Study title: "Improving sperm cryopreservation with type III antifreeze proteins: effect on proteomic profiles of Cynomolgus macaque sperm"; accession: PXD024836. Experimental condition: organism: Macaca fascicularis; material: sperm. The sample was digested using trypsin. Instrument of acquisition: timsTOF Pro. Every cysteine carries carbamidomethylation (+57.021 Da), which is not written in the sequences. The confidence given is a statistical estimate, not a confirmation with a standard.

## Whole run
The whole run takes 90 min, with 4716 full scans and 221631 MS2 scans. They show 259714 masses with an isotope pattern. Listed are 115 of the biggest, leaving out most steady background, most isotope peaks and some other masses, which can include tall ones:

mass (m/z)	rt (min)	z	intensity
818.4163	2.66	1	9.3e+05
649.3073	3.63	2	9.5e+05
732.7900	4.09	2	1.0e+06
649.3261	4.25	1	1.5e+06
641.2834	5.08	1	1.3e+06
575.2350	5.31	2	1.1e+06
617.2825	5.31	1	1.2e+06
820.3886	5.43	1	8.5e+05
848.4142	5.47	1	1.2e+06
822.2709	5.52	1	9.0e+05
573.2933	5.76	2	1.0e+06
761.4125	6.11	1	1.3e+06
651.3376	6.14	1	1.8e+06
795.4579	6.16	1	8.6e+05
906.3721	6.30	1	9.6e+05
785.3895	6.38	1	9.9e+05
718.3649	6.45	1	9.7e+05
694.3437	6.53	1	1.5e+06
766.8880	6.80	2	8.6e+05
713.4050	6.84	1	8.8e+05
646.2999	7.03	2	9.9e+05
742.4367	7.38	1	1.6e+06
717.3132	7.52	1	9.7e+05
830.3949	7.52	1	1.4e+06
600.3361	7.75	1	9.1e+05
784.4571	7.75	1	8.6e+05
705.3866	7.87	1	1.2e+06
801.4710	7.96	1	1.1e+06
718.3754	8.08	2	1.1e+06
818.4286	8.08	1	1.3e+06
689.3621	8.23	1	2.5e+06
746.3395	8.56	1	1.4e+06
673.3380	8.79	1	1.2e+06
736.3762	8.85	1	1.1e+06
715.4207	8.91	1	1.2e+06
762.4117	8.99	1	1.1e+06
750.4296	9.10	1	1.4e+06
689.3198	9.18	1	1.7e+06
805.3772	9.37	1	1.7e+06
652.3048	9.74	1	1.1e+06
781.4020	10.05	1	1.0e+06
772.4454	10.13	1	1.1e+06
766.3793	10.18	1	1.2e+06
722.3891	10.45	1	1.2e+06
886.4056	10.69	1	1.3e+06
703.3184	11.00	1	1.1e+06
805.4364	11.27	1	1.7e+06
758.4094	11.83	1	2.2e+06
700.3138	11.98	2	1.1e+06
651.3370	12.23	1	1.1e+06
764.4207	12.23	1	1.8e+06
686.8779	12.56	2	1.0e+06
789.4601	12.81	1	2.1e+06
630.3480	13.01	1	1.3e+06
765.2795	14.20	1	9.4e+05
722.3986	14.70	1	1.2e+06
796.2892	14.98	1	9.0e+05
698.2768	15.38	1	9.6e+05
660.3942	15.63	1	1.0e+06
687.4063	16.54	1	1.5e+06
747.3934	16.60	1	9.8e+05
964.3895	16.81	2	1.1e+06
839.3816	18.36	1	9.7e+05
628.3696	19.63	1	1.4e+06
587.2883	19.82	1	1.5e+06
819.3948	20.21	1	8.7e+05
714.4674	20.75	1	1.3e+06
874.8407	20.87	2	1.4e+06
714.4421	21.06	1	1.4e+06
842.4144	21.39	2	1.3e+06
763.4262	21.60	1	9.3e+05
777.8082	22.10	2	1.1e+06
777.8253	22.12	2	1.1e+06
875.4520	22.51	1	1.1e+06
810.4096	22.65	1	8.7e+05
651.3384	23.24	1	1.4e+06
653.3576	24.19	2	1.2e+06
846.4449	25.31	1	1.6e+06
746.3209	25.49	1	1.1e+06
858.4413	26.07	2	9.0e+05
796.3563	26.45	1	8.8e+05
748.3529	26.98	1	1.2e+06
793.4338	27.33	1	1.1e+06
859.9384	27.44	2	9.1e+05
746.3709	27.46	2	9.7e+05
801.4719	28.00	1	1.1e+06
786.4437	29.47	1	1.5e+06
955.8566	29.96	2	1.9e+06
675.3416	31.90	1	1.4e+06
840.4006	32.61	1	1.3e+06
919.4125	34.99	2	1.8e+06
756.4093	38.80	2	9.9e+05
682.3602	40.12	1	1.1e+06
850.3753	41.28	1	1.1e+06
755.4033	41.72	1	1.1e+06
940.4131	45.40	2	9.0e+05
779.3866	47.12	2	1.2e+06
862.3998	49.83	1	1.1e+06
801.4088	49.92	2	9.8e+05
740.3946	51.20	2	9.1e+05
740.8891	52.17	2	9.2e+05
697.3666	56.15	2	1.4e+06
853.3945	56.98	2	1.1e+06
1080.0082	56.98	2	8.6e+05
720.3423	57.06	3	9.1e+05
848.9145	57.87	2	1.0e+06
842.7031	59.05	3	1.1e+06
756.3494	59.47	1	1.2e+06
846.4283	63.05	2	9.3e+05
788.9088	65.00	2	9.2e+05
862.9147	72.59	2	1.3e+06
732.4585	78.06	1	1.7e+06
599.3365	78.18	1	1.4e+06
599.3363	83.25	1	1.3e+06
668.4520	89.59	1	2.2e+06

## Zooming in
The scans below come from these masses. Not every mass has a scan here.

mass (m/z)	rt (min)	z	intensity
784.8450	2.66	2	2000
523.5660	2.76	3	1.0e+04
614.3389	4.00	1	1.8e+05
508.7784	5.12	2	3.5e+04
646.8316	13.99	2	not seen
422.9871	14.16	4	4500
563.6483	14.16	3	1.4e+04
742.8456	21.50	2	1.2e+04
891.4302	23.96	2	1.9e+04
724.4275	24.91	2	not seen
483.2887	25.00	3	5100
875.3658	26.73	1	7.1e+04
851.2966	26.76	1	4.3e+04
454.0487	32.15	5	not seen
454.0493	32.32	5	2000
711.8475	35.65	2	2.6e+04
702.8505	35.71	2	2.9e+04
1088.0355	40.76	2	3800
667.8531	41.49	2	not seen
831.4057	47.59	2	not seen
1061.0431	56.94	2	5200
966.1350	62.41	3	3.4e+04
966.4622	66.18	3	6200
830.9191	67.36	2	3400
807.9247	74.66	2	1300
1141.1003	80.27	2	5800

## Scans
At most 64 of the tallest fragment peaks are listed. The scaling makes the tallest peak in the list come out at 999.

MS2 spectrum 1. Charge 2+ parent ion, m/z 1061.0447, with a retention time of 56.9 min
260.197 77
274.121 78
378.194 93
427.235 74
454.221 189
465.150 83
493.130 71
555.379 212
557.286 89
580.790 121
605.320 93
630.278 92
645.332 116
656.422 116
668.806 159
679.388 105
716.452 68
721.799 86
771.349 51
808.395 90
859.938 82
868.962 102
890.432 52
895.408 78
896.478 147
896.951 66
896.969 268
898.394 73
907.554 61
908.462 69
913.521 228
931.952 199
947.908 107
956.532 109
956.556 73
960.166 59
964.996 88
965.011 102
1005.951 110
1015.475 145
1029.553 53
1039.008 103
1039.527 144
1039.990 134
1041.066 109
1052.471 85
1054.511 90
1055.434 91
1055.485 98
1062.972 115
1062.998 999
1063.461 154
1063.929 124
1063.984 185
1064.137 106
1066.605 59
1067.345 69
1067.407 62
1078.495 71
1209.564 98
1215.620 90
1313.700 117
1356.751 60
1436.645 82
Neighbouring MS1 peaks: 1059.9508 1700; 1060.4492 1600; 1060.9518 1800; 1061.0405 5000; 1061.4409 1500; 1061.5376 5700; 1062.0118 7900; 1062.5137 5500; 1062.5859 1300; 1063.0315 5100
Proposed sequence: ITDGGLNHVWDQETPVVLK, favoured
Fragment ions: 260.197 = y2; 454.221 = b9++; 555.379 = y5; 557.286 = b6; 656.422 = y6; 668.806 = b12++; 808.395 = b8; 890.432 = b9-NH3; 896.478 = y16++; 913.521 = y8; 1313.700 = y11

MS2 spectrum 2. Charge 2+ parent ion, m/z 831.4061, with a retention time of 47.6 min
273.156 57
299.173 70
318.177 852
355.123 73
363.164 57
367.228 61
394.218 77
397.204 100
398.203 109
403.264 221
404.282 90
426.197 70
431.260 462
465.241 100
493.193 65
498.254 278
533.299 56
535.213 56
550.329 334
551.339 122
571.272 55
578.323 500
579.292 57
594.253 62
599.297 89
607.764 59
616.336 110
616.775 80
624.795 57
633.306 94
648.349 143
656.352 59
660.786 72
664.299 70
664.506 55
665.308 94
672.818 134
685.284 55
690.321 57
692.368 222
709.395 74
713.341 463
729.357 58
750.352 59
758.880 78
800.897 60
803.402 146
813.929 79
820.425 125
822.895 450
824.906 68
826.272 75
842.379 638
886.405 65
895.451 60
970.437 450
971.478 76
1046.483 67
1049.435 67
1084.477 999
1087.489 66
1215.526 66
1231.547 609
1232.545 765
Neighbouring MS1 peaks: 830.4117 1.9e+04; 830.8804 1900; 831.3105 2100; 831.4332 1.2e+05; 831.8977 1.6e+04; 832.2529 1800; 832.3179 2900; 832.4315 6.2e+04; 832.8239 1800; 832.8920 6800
Proposed sequence: FGLLFNQENTTYSK, secure
Fragment ions: 318.177 = b3; 397.204 = y3; 403.264 = a4; 431.260 = b4; 498.254 = y4; 550.329 = a5; 578.323 = b5; 599.297 = y5; 607.764 = y10-NH3++; 664.299 = y11-NH3++; 672.818 = y11++; 692.368 = b6; 713.341 = y6; 729.357 = y12++; 803.402 = b7-NH3; 820.425 = b7; 822.895 = parent-NH3++; 842.379 = y7; 970.437 = y8; 1046.483 = b9-NH3; 1084.477 = y9; 1231.547 = y10; 1232.545 = y10 isotope

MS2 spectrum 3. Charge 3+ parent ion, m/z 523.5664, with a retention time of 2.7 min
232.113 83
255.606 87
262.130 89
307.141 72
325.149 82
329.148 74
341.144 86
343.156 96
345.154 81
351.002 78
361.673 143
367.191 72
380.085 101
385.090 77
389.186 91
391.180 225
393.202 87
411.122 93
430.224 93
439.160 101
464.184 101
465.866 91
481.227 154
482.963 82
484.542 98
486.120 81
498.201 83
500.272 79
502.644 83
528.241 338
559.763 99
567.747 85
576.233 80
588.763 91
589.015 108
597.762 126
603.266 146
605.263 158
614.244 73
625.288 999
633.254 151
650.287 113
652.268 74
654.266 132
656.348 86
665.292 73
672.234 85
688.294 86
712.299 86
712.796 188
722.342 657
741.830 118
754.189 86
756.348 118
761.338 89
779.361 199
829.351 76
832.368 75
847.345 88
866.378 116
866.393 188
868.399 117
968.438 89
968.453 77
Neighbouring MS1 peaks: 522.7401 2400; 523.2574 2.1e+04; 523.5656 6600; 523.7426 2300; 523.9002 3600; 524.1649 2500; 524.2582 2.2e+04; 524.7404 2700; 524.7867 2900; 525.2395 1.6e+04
Proposed sequence: SCKPETSGPPHEDK, probable
Fragment ions: 343.156 = internal-TSGP; 361.673 = y6++; 391.180 = y3; 528.241 = y4; 576.233 = internal-PPHED; 588.763 = y11-NH3++; 625.288 = y5; 722.342 = y6; 779.361 = y7; 829.351 = b8-H2O; 847.345 = b8; 866.393 = y8

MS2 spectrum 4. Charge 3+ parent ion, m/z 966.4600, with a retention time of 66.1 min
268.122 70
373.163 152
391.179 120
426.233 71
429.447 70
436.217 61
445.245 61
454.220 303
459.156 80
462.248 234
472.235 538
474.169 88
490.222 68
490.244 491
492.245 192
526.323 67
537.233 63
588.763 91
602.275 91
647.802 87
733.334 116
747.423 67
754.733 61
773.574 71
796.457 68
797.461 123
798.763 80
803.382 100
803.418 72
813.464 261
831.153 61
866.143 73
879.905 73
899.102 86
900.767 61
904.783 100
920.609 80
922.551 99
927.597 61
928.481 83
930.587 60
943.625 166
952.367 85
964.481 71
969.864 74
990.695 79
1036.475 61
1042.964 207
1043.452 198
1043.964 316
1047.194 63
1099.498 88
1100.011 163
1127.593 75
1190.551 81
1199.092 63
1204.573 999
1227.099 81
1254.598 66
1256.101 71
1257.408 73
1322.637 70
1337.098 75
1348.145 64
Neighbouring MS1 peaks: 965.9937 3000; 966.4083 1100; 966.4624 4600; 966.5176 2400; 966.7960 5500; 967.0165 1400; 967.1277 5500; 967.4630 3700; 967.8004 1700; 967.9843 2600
Proposed sequence: TTTSVPLLPNN(+0.98)CPLDVSHAICSIGDSK, uncertain; or TTTSVPLLPN(+0.98)NCPLDVSHAICSIGDSK, outside chance
Fragment ions, assuming the first: 391.179 = b4; 472.235 = b5-H2O; 490.244 = b5; 813.464 = b8; 879.905 = y16++; 899.102 = y25+++; 1042.964 = y19++; 1099.498 = y20++; 1204.573 = y22++; 1348.145 = y25++

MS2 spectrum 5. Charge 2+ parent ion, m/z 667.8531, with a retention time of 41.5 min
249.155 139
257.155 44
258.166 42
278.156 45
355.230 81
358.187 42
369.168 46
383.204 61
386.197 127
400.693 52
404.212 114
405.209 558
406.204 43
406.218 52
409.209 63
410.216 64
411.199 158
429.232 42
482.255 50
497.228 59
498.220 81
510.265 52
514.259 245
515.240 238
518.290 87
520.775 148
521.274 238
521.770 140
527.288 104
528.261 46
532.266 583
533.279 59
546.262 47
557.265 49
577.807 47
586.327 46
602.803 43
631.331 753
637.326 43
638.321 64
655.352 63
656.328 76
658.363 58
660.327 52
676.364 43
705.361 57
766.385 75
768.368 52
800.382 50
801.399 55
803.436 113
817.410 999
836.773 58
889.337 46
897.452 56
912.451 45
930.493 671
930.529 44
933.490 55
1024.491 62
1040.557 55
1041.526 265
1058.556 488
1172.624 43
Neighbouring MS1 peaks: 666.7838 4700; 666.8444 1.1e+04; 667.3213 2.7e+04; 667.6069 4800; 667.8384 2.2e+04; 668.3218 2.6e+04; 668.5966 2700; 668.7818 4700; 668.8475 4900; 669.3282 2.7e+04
Proposed sequence: YLQLWVQEQK, secure
Fragment ions: 249.155 = a2; 355.230 = internal-LQL; 386.197 = y3-H2O; 400.693 = y6-NH3++; 404.212 = y3; 405.209 = b3; 409.209 = y6++; 514.259 = y4-H2O; 515.240 = y4-NH3; 518.290 = b4; 520.775 = y8-H2O++; 527.288 = internal-QLWV; 532.266 = y4; 577.807 = y9-NH3++; 631.331 = y5; 800.382 = y6-NH3; 803.436 = b6; 817.410 = y6; 930.493 = y7; 1041.526 = y8-NH3; 1058.556 = y8

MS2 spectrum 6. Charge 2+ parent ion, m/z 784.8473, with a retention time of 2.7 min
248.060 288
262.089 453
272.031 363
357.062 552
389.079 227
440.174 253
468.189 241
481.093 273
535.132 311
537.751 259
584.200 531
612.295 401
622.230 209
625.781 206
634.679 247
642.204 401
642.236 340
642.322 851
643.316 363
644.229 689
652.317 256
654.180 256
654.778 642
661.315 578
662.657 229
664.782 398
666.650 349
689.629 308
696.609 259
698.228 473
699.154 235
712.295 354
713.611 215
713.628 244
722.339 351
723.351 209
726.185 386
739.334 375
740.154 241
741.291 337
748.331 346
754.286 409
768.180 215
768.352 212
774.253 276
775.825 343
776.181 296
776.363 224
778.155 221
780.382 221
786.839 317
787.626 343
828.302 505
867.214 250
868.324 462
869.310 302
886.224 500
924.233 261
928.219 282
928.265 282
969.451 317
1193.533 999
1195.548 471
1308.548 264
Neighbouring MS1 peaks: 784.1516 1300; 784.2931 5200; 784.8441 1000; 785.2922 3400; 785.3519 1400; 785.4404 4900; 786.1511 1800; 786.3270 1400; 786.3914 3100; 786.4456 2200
Proposed sequence: SCKPETSGPPHEDK, uncertain
Fragment ions: 652.317 = y12-H2O++; 661.315 = y12++; 722.339 = y6; 1193.533 = y11

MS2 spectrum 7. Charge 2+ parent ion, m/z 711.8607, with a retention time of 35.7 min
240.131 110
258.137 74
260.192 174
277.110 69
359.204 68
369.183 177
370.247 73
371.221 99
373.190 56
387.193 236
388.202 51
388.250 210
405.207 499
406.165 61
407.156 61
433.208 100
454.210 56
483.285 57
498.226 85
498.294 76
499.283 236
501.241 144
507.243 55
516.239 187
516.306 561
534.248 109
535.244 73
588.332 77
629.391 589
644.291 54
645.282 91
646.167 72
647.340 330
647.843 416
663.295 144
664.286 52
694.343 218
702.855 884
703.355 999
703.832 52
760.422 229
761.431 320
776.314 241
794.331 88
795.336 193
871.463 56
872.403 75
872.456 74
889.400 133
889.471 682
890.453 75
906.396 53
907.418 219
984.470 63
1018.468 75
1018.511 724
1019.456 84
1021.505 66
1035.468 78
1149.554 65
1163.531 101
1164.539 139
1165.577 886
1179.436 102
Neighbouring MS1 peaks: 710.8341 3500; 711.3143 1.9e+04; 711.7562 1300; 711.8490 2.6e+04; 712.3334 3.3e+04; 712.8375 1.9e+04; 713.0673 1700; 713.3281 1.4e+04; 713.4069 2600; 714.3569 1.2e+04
Proposed sequence: EKFEEMIQQIK, secure
Fragment ions: 240.131 = b2-H2O; 258.137 = b2; 260.192 = y2; 371.221 = y3-NH3; 387.193 = b3-H2O; 388.250 = y3; 405.207 = b3; 454.210 = b7++; 483.285 = internal-IQQI; 498.294 = y4-H2O; 499.283 = y4-NH3; 501.241 = y8-NH3++; 516.239 = b4-H2O; 516.306 = y4; 534.248 = b4; 629.391 = y5; 645.282 = b5-H2O; 647.340 = y10++; 647.843 = y10++ isotope; 663.295 = b5; 702.855 = parent-H2O++; 703.355 = parent-NH3++; 760.422 = y6; 776.314 = b6-H2O; 794.331 = b6; 871.463 = y7-H2O; 872.456 = y7-NH3; 889.400 = b7-H2O; 889.471 = y7; 907.418 = b7; 1018.511 = y8; 1035.468 = b8; 1163.531 = b9; 1164.539 = b9 isotope; 1165.577 = y9

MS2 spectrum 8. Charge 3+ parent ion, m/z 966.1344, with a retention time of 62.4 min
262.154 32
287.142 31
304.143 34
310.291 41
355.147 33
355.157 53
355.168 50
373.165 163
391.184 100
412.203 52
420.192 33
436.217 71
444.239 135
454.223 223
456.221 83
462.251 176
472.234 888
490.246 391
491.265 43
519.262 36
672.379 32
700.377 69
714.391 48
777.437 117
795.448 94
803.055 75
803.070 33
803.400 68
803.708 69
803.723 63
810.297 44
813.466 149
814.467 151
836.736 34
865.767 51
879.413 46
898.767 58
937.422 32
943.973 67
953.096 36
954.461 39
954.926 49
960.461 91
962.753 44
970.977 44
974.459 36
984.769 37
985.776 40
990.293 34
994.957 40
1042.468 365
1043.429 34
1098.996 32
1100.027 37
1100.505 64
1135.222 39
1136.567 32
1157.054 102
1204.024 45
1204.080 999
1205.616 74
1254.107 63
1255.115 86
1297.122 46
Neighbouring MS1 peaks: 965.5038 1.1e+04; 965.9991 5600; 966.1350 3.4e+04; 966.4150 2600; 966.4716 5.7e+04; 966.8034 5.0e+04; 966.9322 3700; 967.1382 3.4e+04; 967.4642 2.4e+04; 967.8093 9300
Proposed sequence: TTTSVPLLPNNCPLDVSHAICSIGDSK, uncertain
Fragment ions: 304.143 = b3; 373.165 = b4-H2O; 391.184 = b4; 462.251 = a5; 472.234 = b5-H2O; 490.246 = b5; 700.377 = b7; 795.448 = b8-H2O; 813.466 = b8; 814.467 = b8 isotope; 879.413 = y8; 898.767 = y25+++; 960.461 = parent-NH3+++; 1042.468 = y19++; 1098.996 = y20++; 1204.080 = y22++; 1297.122 = y24++

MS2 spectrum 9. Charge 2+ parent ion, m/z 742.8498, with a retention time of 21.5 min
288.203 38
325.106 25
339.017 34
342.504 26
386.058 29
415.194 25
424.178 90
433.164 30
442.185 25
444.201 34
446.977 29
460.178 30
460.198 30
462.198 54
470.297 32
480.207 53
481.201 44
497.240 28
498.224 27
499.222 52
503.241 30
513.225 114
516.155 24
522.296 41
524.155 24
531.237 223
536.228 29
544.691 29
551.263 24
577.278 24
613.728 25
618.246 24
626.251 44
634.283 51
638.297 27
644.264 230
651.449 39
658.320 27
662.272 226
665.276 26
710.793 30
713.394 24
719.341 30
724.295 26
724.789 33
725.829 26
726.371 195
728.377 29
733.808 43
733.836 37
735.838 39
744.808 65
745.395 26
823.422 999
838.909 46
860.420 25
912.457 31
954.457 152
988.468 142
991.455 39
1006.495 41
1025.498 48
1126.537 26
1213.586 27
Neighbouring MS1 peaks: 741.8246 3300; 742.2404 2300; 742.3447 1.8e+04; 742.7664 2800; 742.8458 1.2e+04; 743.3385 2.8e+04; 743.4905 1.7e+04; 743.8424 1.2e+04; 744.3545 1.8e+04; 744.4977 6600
Proposed sequence: SPSSTAMPPPEDLR, secure
Fragment ions: 288.203 = y2; 442.185 = b5-H2O; 460.198 = b5; 503.241 = a6; 513.225 = b6-H2O; 531.237 = b6; 536.228 = internal-PPPED; 634.283 = a7; 644.264 = b7-H2O; 662.272 = b7; 726.371 = y6; 733.836 = parent-H2O++; 823.422 = y7; 954.457 = y8; 1025.498 = y9; 1126.537 = y10; 1213.586 = y11

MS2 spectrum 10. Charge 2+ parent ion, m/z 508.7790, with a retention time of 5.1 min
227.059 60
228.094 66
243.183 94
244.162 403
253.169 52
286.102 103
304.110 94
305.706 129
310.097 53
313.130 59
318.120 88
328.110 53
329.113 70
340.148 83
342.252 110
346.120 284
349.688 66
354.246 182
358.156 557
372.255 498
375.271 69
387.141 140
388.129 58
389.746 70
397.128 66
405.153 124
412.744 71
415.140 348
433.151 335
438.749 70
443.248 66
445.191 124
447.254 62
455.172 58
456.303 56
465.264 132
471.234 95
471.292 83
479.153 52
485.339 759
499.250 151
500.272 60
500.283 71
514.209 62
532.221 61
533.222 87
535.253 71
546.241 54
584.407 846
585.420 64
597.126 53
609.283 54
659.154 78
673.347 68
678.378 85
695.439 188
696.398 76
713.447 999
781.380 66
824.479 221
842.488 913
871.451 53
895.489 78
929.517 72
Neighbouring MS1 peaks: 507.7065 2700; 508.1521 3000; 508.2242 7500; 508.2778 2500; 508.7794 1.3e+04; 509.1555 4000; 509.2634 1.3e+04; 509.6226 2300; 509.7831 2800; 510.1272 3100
Proposed sequence: SSEEVIKPK, secure
Fragment ions: 244.162 = y2; 286.102 = b3-H2O; 304.110 = b3; 328.110 = internal-SEE-H2O; 340.148 = internal-EEV-H2O; 346.120 = internal-SEE; 354.246 = y3-H2O; 358.156 = internal-EEV; 372.255 = y3; 405.153 = a4; 412.744 = y7-H2O++; 415.140 = b4-H2O; 433.151 = b4; 465.264 = y8++; 485.339 = y4; 500.272 = parent-NH3++; 514.209 = b5-H2O; 532.221 = b5; 584.407 = y5; 695.439 = y6-H2O; 713.447 = y6; 824.479 = y7-H2O; 842.488 = y7; 929.517 = y8

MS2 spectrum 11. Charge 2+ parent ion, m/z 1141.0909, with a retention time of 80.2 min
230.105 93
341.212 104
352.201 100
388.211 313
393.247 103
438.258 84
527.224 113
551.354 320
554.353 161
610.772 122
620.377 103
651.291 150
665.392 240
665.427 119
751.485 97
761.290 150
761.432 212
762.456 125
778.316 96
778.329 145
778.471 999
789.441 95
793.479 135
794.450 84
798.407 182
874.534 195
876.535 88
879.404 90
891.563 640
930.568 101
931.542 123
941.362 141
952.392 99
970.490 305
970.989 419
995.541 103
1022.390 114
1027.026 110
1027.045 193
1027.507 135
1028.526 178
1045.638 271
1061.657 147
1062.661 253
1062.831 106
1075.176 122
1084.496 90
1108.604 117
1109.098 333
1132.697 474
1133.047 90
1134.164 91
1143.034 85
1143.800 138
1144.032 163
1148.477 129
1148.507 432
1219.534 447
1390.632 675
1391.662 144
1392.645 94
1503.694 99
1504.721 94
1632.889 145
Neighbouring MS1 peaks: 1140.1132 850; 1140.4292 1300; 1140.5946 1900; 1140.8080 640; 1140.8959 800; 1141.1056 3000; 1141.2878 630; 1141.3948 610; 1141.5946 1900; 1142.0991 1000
Proposed sequence: LNLPINIIGLAPLCENM(+15.99)PSGK at M+1, outside chance
Fragment ions: 341.212 = b3; 388.211 = y4; 438.258 = b4; 551.354 = b5; 665.392 = b6; 761.290 = internal-PLCENM(+15.99); 778.329 = y7; 778.471 = b7; 874.534 = b8-NH3; 891.563 = b8; 930.568 = b9-H2O; 931.542 = b9-NH3; 970.490 = y18++; 970.989 = y18++ isotope; 1027.045 = y19++; 1061.657 = b10; 1062.661 = b10 isotope; 1084.496 = y10-CH4SO; 1108.604 = parent-CH4SO++; 1109.098 = parent-CH4SO++ isotope; 1132.697 = b11; 1148.507 = y10; 1219.534 = y11

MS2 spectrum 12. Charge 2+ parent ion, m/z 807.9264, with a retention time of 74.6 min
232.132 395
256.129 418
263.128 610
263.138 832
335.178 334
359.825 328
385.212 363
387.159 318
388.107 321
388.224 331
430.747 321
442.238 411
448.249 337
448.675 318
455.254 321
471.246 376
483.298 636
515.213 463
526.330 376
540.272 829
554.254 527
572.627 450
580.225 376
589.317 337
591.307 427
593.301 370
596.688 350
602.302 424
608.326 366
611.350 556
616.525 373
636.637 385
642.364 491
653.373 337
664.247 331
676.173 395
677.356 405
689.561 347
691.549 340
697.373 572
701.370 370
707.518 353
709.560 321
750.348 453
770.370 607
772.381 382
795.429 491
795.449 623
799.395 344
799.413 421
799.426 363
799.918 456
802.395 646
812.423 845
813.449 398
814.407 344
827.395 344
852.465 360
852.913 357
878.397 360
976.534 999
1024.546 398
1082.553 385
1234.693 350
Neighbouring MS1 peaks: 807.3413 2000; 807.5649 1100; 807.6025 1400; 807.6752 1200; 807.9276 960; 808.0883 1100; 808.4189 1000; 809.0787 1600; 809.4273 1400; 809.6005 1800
Proposed sequence: not identified

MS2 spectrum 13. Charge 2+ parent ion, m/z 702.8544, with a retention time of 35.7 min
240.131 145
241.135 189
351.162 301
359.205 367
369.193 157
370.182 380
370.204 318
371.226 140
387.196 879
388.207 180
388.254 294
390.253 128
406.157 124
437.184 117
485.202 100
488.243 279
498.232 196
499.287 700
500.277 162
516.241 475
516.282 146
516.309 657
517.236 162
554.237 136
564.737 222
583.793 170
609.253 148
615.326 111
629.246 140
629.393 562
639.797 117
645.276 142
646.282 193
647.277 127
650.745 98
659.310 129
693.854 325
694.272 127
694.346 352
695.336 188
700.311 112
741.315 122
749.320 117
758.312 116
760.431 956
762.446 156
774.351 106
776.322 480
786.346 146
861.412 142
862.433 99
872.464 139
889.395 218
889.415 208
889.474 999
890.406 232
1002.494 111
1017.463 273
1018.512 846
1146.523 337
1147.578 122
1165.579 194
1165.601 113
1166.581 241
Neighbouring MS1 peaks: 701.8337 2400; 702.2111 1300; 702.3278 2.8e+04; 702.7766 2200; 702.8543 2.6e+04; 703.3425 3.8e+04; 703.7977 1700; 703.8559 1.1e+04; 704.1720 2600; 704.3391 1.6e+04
Against scan 7, the neutral mass is about 18.01 Da lighter. The peaks in common include that scan's y3, y4, y5, y6, y7, y8 and y9. Shifted by that mass: scan 7's b2 to 240.131, b3 to 387.196, b4 to 516.241, b5 to 645.276, b6 to 776.322.
Proposed sequence: (-18.01)-EKFEEMIQQIK, favoured
Fragment ions: 240.131 = b2; 359.205 = a3; 369.193 = b3-H2O; 370.204 = internal-IQQ; 371.226 = y3-NH3; 387.196 = b3; 388.254 = y3; 406.157 = internal-FEE; 488.243 = a4; 498.232 = b4-H2O; 499.287 = y4-NH3; 516.241 = b4; 516.309 = y4; 629.393 = y5; 645.276 = b5; 693.854 = parent-H2O++; 694.346 = parent-NH3++; 758.312 = b6-H2O; 760.431 = y6; 776.322 = b6; 861.412 = a7; 889.415 = b7; 889.474 = y7; 1017.463 = b8; 1018.512 = y8; 1147.578 = y9-H2O; 1165.601 = y9

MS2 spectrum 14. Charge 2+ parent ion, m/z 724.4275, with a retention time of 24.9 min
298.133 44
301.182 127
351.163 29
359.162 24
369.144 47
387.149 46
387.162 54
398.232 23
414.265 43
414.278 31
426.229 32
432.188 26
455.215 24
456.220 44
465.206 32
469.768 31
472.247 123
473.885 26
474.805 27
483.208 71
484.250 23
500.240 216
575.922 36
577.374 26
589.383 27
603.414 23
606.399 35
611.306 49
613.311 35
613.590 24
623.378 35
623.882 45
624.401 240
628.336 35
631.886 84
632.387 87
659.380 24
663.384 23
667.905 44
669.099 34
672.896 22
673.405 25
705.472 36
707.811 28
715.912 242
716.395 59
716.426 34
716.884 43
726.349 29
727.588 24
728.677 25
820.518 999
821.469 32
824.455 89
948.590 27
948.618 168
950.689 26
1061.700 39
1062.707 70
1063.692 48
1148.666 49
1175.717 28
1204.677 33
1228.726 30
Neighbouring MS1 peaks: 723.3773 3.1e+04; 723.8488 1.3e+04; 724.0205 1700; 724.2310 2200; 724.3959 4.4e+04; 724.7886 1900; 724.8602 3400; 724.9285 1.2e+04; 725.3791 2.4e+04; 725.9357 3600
Proposed sequence: NASNLKPVPLIGPK, secure
Fragment ions: 301.182 = y3; 359.162 = a4; 369.144 = b4-H2O; 387.162 = b4; 414.265 = y4; 472.247 = a5; 474.805 = y9++; 483.208 = b5-NH3; 500.240 = b5; 611.306 = b6-NH3; 623.378 = y12-NH3++; 623.882 = y12-NH3++ isotope; 624.401 = y6; 628.336 = b6; 631.886 = y12++; 632.387 = y12++ isotope; 715.912 = parent-NH3++; 820.518 = y8; 824.455 = b8; 948.618 = y9; 1061.700 = y10; 1175.717 = y11; 1204.677 = b12

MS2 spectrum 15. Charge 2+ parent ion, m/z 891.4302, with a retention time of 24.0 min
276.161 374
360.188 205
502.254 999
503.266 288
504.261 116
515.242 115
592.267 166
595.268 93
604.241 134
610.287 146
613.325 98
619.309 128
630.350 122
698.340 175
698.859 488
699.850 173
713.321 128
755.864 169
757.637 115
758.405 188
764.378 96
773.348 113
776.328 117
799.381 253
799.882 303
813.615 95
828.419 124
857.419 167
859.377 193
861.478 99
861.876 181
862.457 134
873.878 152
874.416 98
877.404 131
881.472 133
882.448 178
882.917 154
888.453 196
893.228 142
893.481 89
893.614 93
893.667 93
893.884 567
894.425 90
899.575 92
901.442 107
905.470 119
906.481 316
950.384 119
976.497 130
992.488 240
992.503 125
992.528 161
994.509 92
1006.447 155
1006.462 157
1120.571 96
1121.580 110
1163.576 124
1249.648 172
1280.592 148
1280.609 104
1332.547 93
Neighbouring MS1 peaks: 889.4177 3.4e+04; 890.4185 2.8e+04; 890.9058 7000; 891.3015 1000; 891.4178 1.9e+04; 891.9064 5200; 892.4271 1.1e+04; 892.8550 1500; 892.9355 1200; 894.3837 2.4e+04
Proposed sequence: AISDFQQSFQKPETR, secure
Fragment ions: 276.161 = y2; 502.254 = y4; 613.325 = y5-NH3; 630.350 = y5; 698.340 = y11++; 755.864 = y12++; 758.405 = y6; 773.348 = b7-NH3; 799.381 = y13++; 799.882 = y13++ isotope; 859.377 = b8-H2O; 877.404 = b8; 882.448 = parent-H2O++; 882.917 = parent-NH3++; 888.453 = y7-NH3; 905.470 = y7; 992.528 = y8; 1006.462 = b9-H2O; 1120.571 = y9; 1121.580 = y9 isotope; 1280.609 = b11

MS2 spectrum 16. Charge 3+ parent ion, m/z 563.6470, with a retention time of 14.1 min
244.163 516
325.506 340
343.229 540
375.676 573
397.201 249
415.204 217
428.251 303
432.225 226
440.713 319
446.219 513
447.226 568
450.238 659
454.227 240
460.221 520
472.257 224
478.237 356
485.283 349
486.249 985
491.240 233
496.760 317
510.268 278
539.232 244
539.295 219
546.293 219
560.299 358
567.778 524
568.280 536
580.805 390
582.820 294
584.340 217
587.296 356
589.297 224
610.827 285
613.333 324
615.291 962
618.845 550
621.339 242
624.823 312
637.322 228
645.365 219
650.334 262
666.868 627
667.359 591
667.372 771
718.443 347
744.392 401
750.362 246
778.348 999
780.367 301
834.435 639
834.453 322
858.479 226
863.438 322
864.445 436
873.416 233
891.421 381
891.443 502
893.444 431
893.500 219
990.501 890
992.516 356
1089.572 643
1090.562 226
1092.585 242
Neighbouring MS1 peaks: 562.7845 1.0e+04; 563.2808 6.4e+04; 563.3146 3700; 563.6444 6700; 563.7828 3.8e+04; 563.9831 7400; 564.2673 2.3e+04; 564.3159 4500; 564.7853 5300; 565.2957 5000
Proposed sequence: DIKPAATHHYLVVPK, secure
Fragment ions: 244.163 = y2; 343.229 = y3; 428.251 = y7++; 486.249 = b9++; 567.778 = b10++; 568.280 = b10++ isotope; 582.820 = y10++; 666.868 = y12++; 667.372 = y12++ isotope; 718.443 = y6; 834.435 = b8

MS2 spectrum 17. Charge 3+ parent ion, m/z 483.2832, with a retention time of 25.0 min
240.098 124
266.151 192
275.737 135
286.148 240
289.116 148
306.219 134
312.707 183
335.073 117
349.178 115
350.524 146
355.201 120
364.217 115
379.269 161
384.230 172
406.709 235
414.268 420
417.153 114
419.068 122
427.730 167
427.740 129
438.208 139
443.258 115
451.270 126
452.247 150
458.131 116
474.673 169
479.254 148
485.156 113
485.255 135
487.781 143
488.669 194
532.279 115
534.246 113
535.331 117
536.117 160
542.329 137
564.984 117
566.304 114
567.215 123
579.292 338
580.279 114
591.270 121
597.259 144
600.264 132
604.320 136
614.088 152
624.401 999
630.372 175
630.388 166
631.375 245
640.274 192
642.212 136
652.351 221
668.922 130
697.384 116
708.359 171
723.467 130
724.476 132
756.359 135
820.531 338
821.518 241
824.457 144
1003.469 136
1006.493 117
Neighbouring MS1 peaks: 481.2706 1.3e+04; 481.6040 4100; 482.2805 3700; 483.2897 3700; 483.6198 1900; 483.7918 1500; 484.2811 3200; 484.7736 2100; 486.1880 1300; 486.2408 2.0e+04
The same neutral mass as scan 14, at another charge and at about the same time. Shared peaks include that scan's b8, y4, y6 and y8.
Proposed sequence: NASNLKPVPLIGPK, probable
Fragment ions: 312.707 = y6++; 414.268 = y4; 443.258 = internal-SNLK; 452.247 = b9-H2O++; 624.401 = y6; 708.359 = b7-NH3; 723.467 = y7; 820.531 = y8; 824.457 = b8

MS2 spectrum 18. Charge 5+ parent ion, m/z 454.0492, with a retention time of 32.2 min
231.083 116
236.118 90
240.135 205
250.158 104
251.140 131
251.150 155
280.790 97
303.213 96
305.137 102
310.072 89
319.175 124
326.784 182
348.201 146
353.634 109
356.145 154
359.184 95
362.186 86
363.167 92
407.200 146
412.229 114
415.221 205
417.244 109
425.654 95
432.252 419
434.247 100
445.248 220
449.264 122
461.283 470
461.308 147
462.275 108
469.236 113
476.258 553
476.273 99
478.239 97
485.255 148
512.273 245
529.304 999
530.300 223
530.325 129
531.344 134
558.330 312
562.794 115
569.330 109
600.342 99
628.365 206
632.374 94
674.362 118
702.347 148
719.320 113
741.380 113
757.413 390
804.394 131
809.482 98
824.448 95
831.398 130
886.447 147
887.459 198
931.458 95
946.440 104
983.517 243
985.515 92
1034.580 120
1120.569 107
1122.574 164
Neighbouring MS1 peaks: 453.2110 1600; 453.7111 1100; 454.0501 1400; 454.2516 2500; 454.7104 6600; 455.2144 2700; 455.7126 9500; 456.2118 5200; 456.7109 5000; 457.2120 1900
Proposed sequence: HIPIPHIPQIHPEEVPEKR, secure
Fragment ions: 251.150 = b2; 303.213 = y2; 348.201 = b3; 356.145 = internal-PEE; 415.221 = y3-NH3; 432.252 = y3; 461.283 = b4; 476.258 = internal-HIPQ; 512.273 = y4-NH3; 529.304 = y4; 558.330 = b5; 628.365 = y5; 702.347 = internal-PQIHPE; 757.413 = y6; 886.447 = y7; 983.517 = y8; 1120.569 = y9

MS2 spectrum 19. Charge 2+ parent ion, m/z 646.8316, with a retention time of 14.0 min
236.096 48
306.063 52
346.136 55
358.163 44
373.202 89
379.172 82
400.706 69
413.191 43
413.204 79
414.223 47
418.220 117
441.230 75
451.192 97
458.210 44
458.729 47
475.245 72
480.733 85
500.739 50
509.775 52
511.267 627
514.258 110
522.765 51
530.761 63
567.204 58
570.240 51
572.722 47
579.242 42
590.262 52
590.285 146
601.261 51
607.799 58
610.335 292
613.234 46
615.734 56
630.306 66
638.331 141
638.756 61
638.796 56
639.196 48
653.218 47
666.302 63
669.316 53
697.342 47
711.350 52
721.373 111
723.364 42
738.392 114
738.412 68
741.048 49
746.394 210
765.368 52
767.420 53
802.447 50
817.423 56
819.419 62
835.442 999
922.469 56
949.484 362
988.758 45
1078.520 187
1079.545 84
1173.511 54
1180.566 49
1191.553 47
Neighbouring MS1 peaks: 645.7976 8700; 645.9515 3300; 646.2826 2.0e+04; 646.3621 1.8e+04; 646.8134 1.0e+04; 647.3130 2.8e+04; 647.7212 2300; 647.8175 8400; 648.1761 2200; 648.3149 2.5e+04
Proposed sequence: LTENPQVAQHR, secure
Fragment ions: 418.220 = y7++; 475.245 = y8++; 511.267 = y4; 530.761 = y9-H2O++; 590.285 = y10++; 610.335 = y5; 666.302 = b6-NH3; 738.392 = y6; 765.368 = b7-NH3; 835.442 = y7; 949.484 = y8; 1078.520 = y9

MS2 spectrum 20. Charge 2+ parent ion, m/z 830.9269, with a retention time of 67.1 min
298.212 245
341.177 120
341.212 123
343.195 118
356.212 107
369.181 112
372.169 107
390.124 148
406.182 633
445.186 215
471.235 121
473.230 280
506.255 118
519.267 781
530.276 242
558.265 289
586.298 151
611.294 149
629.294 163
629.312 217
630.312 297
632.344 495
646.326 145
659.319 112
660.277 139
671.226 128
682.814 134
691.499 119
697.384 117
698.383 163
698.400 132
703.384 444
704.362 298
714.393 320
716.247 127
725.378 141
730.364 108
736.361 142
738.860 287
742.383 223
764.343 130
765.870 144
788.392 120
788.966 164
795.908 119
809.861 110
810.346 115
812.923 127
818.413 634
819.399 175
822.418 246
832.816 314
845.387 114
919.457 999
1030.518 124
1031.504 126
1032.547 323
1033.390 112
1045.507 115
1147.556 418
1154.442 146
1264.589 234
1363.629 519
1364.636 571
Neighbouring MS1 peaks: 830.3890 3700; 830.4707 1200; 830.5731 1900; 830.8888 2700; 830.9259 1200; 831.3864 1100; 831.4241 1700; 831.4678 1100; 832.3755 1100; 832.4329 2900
Proposed sequence: ALITDDLTDAIICAR, secure
Fragment ions: 298.212 = b3; 406.182 = y3; 445.186 = internal-ITDD; 519.267 = y4; 611.294 = b6-H2O; 629.312 = b6; 632.344 = y5; 703.384 = y6; 714.393 = a7; 730.364 = y13-NH3++; 738.860 = y13++; 742.383 = b7; 818.413 = y7; 822.418 = parent-NH3++; 919.457 = y8; 1032.547 = y9; 1147.556 = y10; 1363.629 = y12; 1364.636 = y12 isotope

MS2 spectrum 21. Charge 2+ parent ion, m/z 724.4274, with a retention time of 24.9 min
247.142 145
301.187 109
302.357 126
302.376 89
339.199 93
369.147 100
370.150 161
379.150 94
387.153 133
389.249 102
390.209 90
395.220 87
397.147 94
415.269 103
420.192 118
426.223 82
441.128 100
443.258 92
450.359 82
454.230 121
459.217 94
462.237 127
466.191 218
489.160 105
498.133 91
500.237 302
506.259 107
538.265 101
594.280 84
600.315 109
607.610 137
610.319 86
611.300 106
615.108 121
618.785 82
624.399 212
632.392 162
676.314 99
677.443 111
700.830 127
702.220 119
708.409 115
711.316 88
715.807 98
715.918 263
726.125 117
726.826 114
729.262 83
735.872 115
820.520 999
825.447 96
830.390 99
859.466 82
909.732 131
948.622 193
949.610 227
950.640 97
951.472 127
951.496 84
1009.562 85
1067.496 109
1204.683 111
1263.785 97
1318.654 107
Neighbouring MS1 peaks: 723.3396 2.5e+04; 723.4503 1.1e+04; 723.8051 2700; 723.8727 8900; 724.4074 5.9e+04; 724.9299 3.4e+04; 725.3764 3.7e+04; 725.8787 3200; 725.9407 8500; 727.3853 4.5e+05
The same precursor as scan 14 and at about the same time. Shared peaks include scan 14's b4, b5, b12, y3, y6, y8 and y9.
Proposed sequence: NASNLKPVPLIGPK, probable
Fragment ions: 301.187 = y3; 369.147 = b4-H2O; 387.153 = b4; 443.258 = internal-SNLK; 500.237 = b5; 610.319 = b6-H2O; 611.300 = b6-NH3; 624.399 = y6; 715.918 = parent-NH3++; 820.520 = y8; 948.622 = y9; 1204.683 = b12

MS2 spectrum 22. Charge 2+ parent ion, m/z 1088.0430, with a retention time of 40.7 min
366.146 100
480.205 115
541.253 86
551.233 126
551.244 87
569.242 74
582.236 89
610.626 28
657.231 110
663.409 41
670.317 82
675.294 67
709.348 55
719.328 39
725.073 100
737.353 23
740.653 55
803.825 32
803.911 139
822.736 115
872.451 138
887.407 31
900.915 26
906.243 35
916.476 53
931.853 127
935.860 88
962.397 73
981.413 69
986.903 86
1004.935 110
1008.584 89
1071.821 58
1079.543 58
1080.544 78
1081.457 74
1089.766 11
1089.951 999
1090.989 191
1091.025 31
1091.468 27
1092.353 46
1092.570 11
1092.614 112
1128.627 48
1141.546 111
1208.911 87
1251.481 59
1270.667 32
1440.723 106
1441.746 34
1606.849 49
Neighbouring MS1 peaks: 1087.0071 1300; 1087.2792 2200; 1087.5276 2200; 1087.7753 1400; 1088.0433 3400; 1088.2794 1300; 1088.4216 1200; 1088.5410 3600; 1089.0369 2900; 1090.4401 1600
Proposed sequence: EPSSPAPAPAPSTLGLQDGNLR, uncertain
Fragment ions: 480.205 = b5-H2O; 551.244 = b6-H2O; 709.348 = a8; 719.328 = b8-H2O; 737.353 = b8; 872.451 = y8; 1079.543 = parent-NH3++; 1270.667 = y12; 1606.849 = y16

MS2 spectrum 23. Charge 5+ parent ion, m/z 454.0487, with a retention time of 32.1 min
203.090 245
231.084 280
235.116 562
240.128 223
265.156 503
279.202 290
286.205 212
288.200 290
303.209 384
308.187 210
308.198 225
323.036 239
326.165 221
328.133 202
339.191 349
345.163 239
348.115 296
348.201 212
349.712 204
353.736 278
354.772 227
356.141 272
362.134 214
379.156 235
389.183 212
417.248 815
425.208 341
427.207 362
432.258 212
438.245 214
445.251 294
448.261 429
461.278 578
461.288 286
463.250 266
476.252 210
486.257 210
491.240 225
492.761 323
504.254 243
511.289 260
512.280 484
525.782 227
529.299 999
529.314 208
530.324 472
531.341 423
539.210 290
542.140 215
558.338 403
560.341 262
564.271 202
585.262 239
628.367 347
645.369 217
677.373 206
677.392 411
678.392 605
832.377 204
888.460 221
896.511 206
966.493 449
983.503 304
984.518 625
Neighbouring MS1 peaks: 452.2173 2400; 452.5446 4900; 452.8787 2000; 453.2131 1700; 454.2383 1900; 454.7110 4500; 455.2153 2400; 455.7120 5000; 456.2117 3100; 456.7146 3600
Same precursor as scan 18 and at about the same time. The peaks in common include scan 18's b3, b4, b5, y2, y3, y4, y5 and y8.
Proposed sequence: HIPIPHIPQIHPEEVPEKR, probable
Fragment ions: 265.156 = y4++; 303.209 = y2; 348.201 = b3; 356.141 = internal-PEE; 432.258 = y3; 445.251 = internal-PIPH; 461.288 = b4; 511.289 = y4-H2O; 512.280 = y4-NH3; 529.314 = y4; 558.338 = b5; 628.367 = y5; 677.392 = b6-H2O; 966.493 = y8-NH3; 983.503 = y8

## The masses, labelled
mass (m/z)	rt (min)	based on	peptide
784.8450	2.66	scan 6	SCKPETSGPPHEDK (uncertain)
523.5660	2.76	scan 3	SCKPETSGPPHEDK
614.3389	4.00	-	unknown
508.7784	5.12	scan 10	SSEEVIKPK
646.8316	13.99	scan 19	LTENPQVAQHR
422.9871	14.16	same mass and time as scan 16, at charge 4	DIKPAATHHYLVVPK
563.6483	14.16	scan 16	DIKPAATHHYLVVPK
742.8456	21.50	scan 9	SPSSTAMPPPEDLR
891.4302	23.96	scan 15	AISDFQQSFQKPETR
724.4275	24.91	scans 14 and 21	NASNLKPVPLIGPK
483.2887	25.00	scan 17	NASNLKPVPLIGPK
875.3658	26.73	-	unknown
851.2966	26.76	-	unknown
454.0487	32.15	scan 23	HIPIPHIPQIHPEEVPEKR
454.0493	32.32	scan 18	HIPIPHIPQIHPEEVPEKR
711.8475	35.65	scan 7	EKFEEMIQQIK
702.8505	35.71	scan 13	(-18.01)-EKFEEMIQQIK (uncertain)
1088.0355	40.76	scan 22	EPSSPAPAPAPSTLGLQDGNLR (uncertain)
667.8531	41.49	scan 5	YLQLWVQEQK
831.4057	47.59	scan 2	FGLLFNQENTTYSK
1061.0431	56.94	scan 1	ITDGGLNHVWDQETPVVLK (uncertain)
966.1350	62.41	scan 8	TTTSVPLLPNNCPLDVSHAICSIGDSK (uncertain)
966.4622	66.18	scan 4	TTTSVPLLPNN(+0.98)CPLDVSHAICSIGDSK (only a guess)
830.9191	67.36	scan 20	ALITDDLTDAIICAR
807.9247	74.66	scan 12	unknown
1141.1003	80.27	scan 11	LNLPINIIGLAPLCENM(+15.99)PSGK at M+1 (only a guess)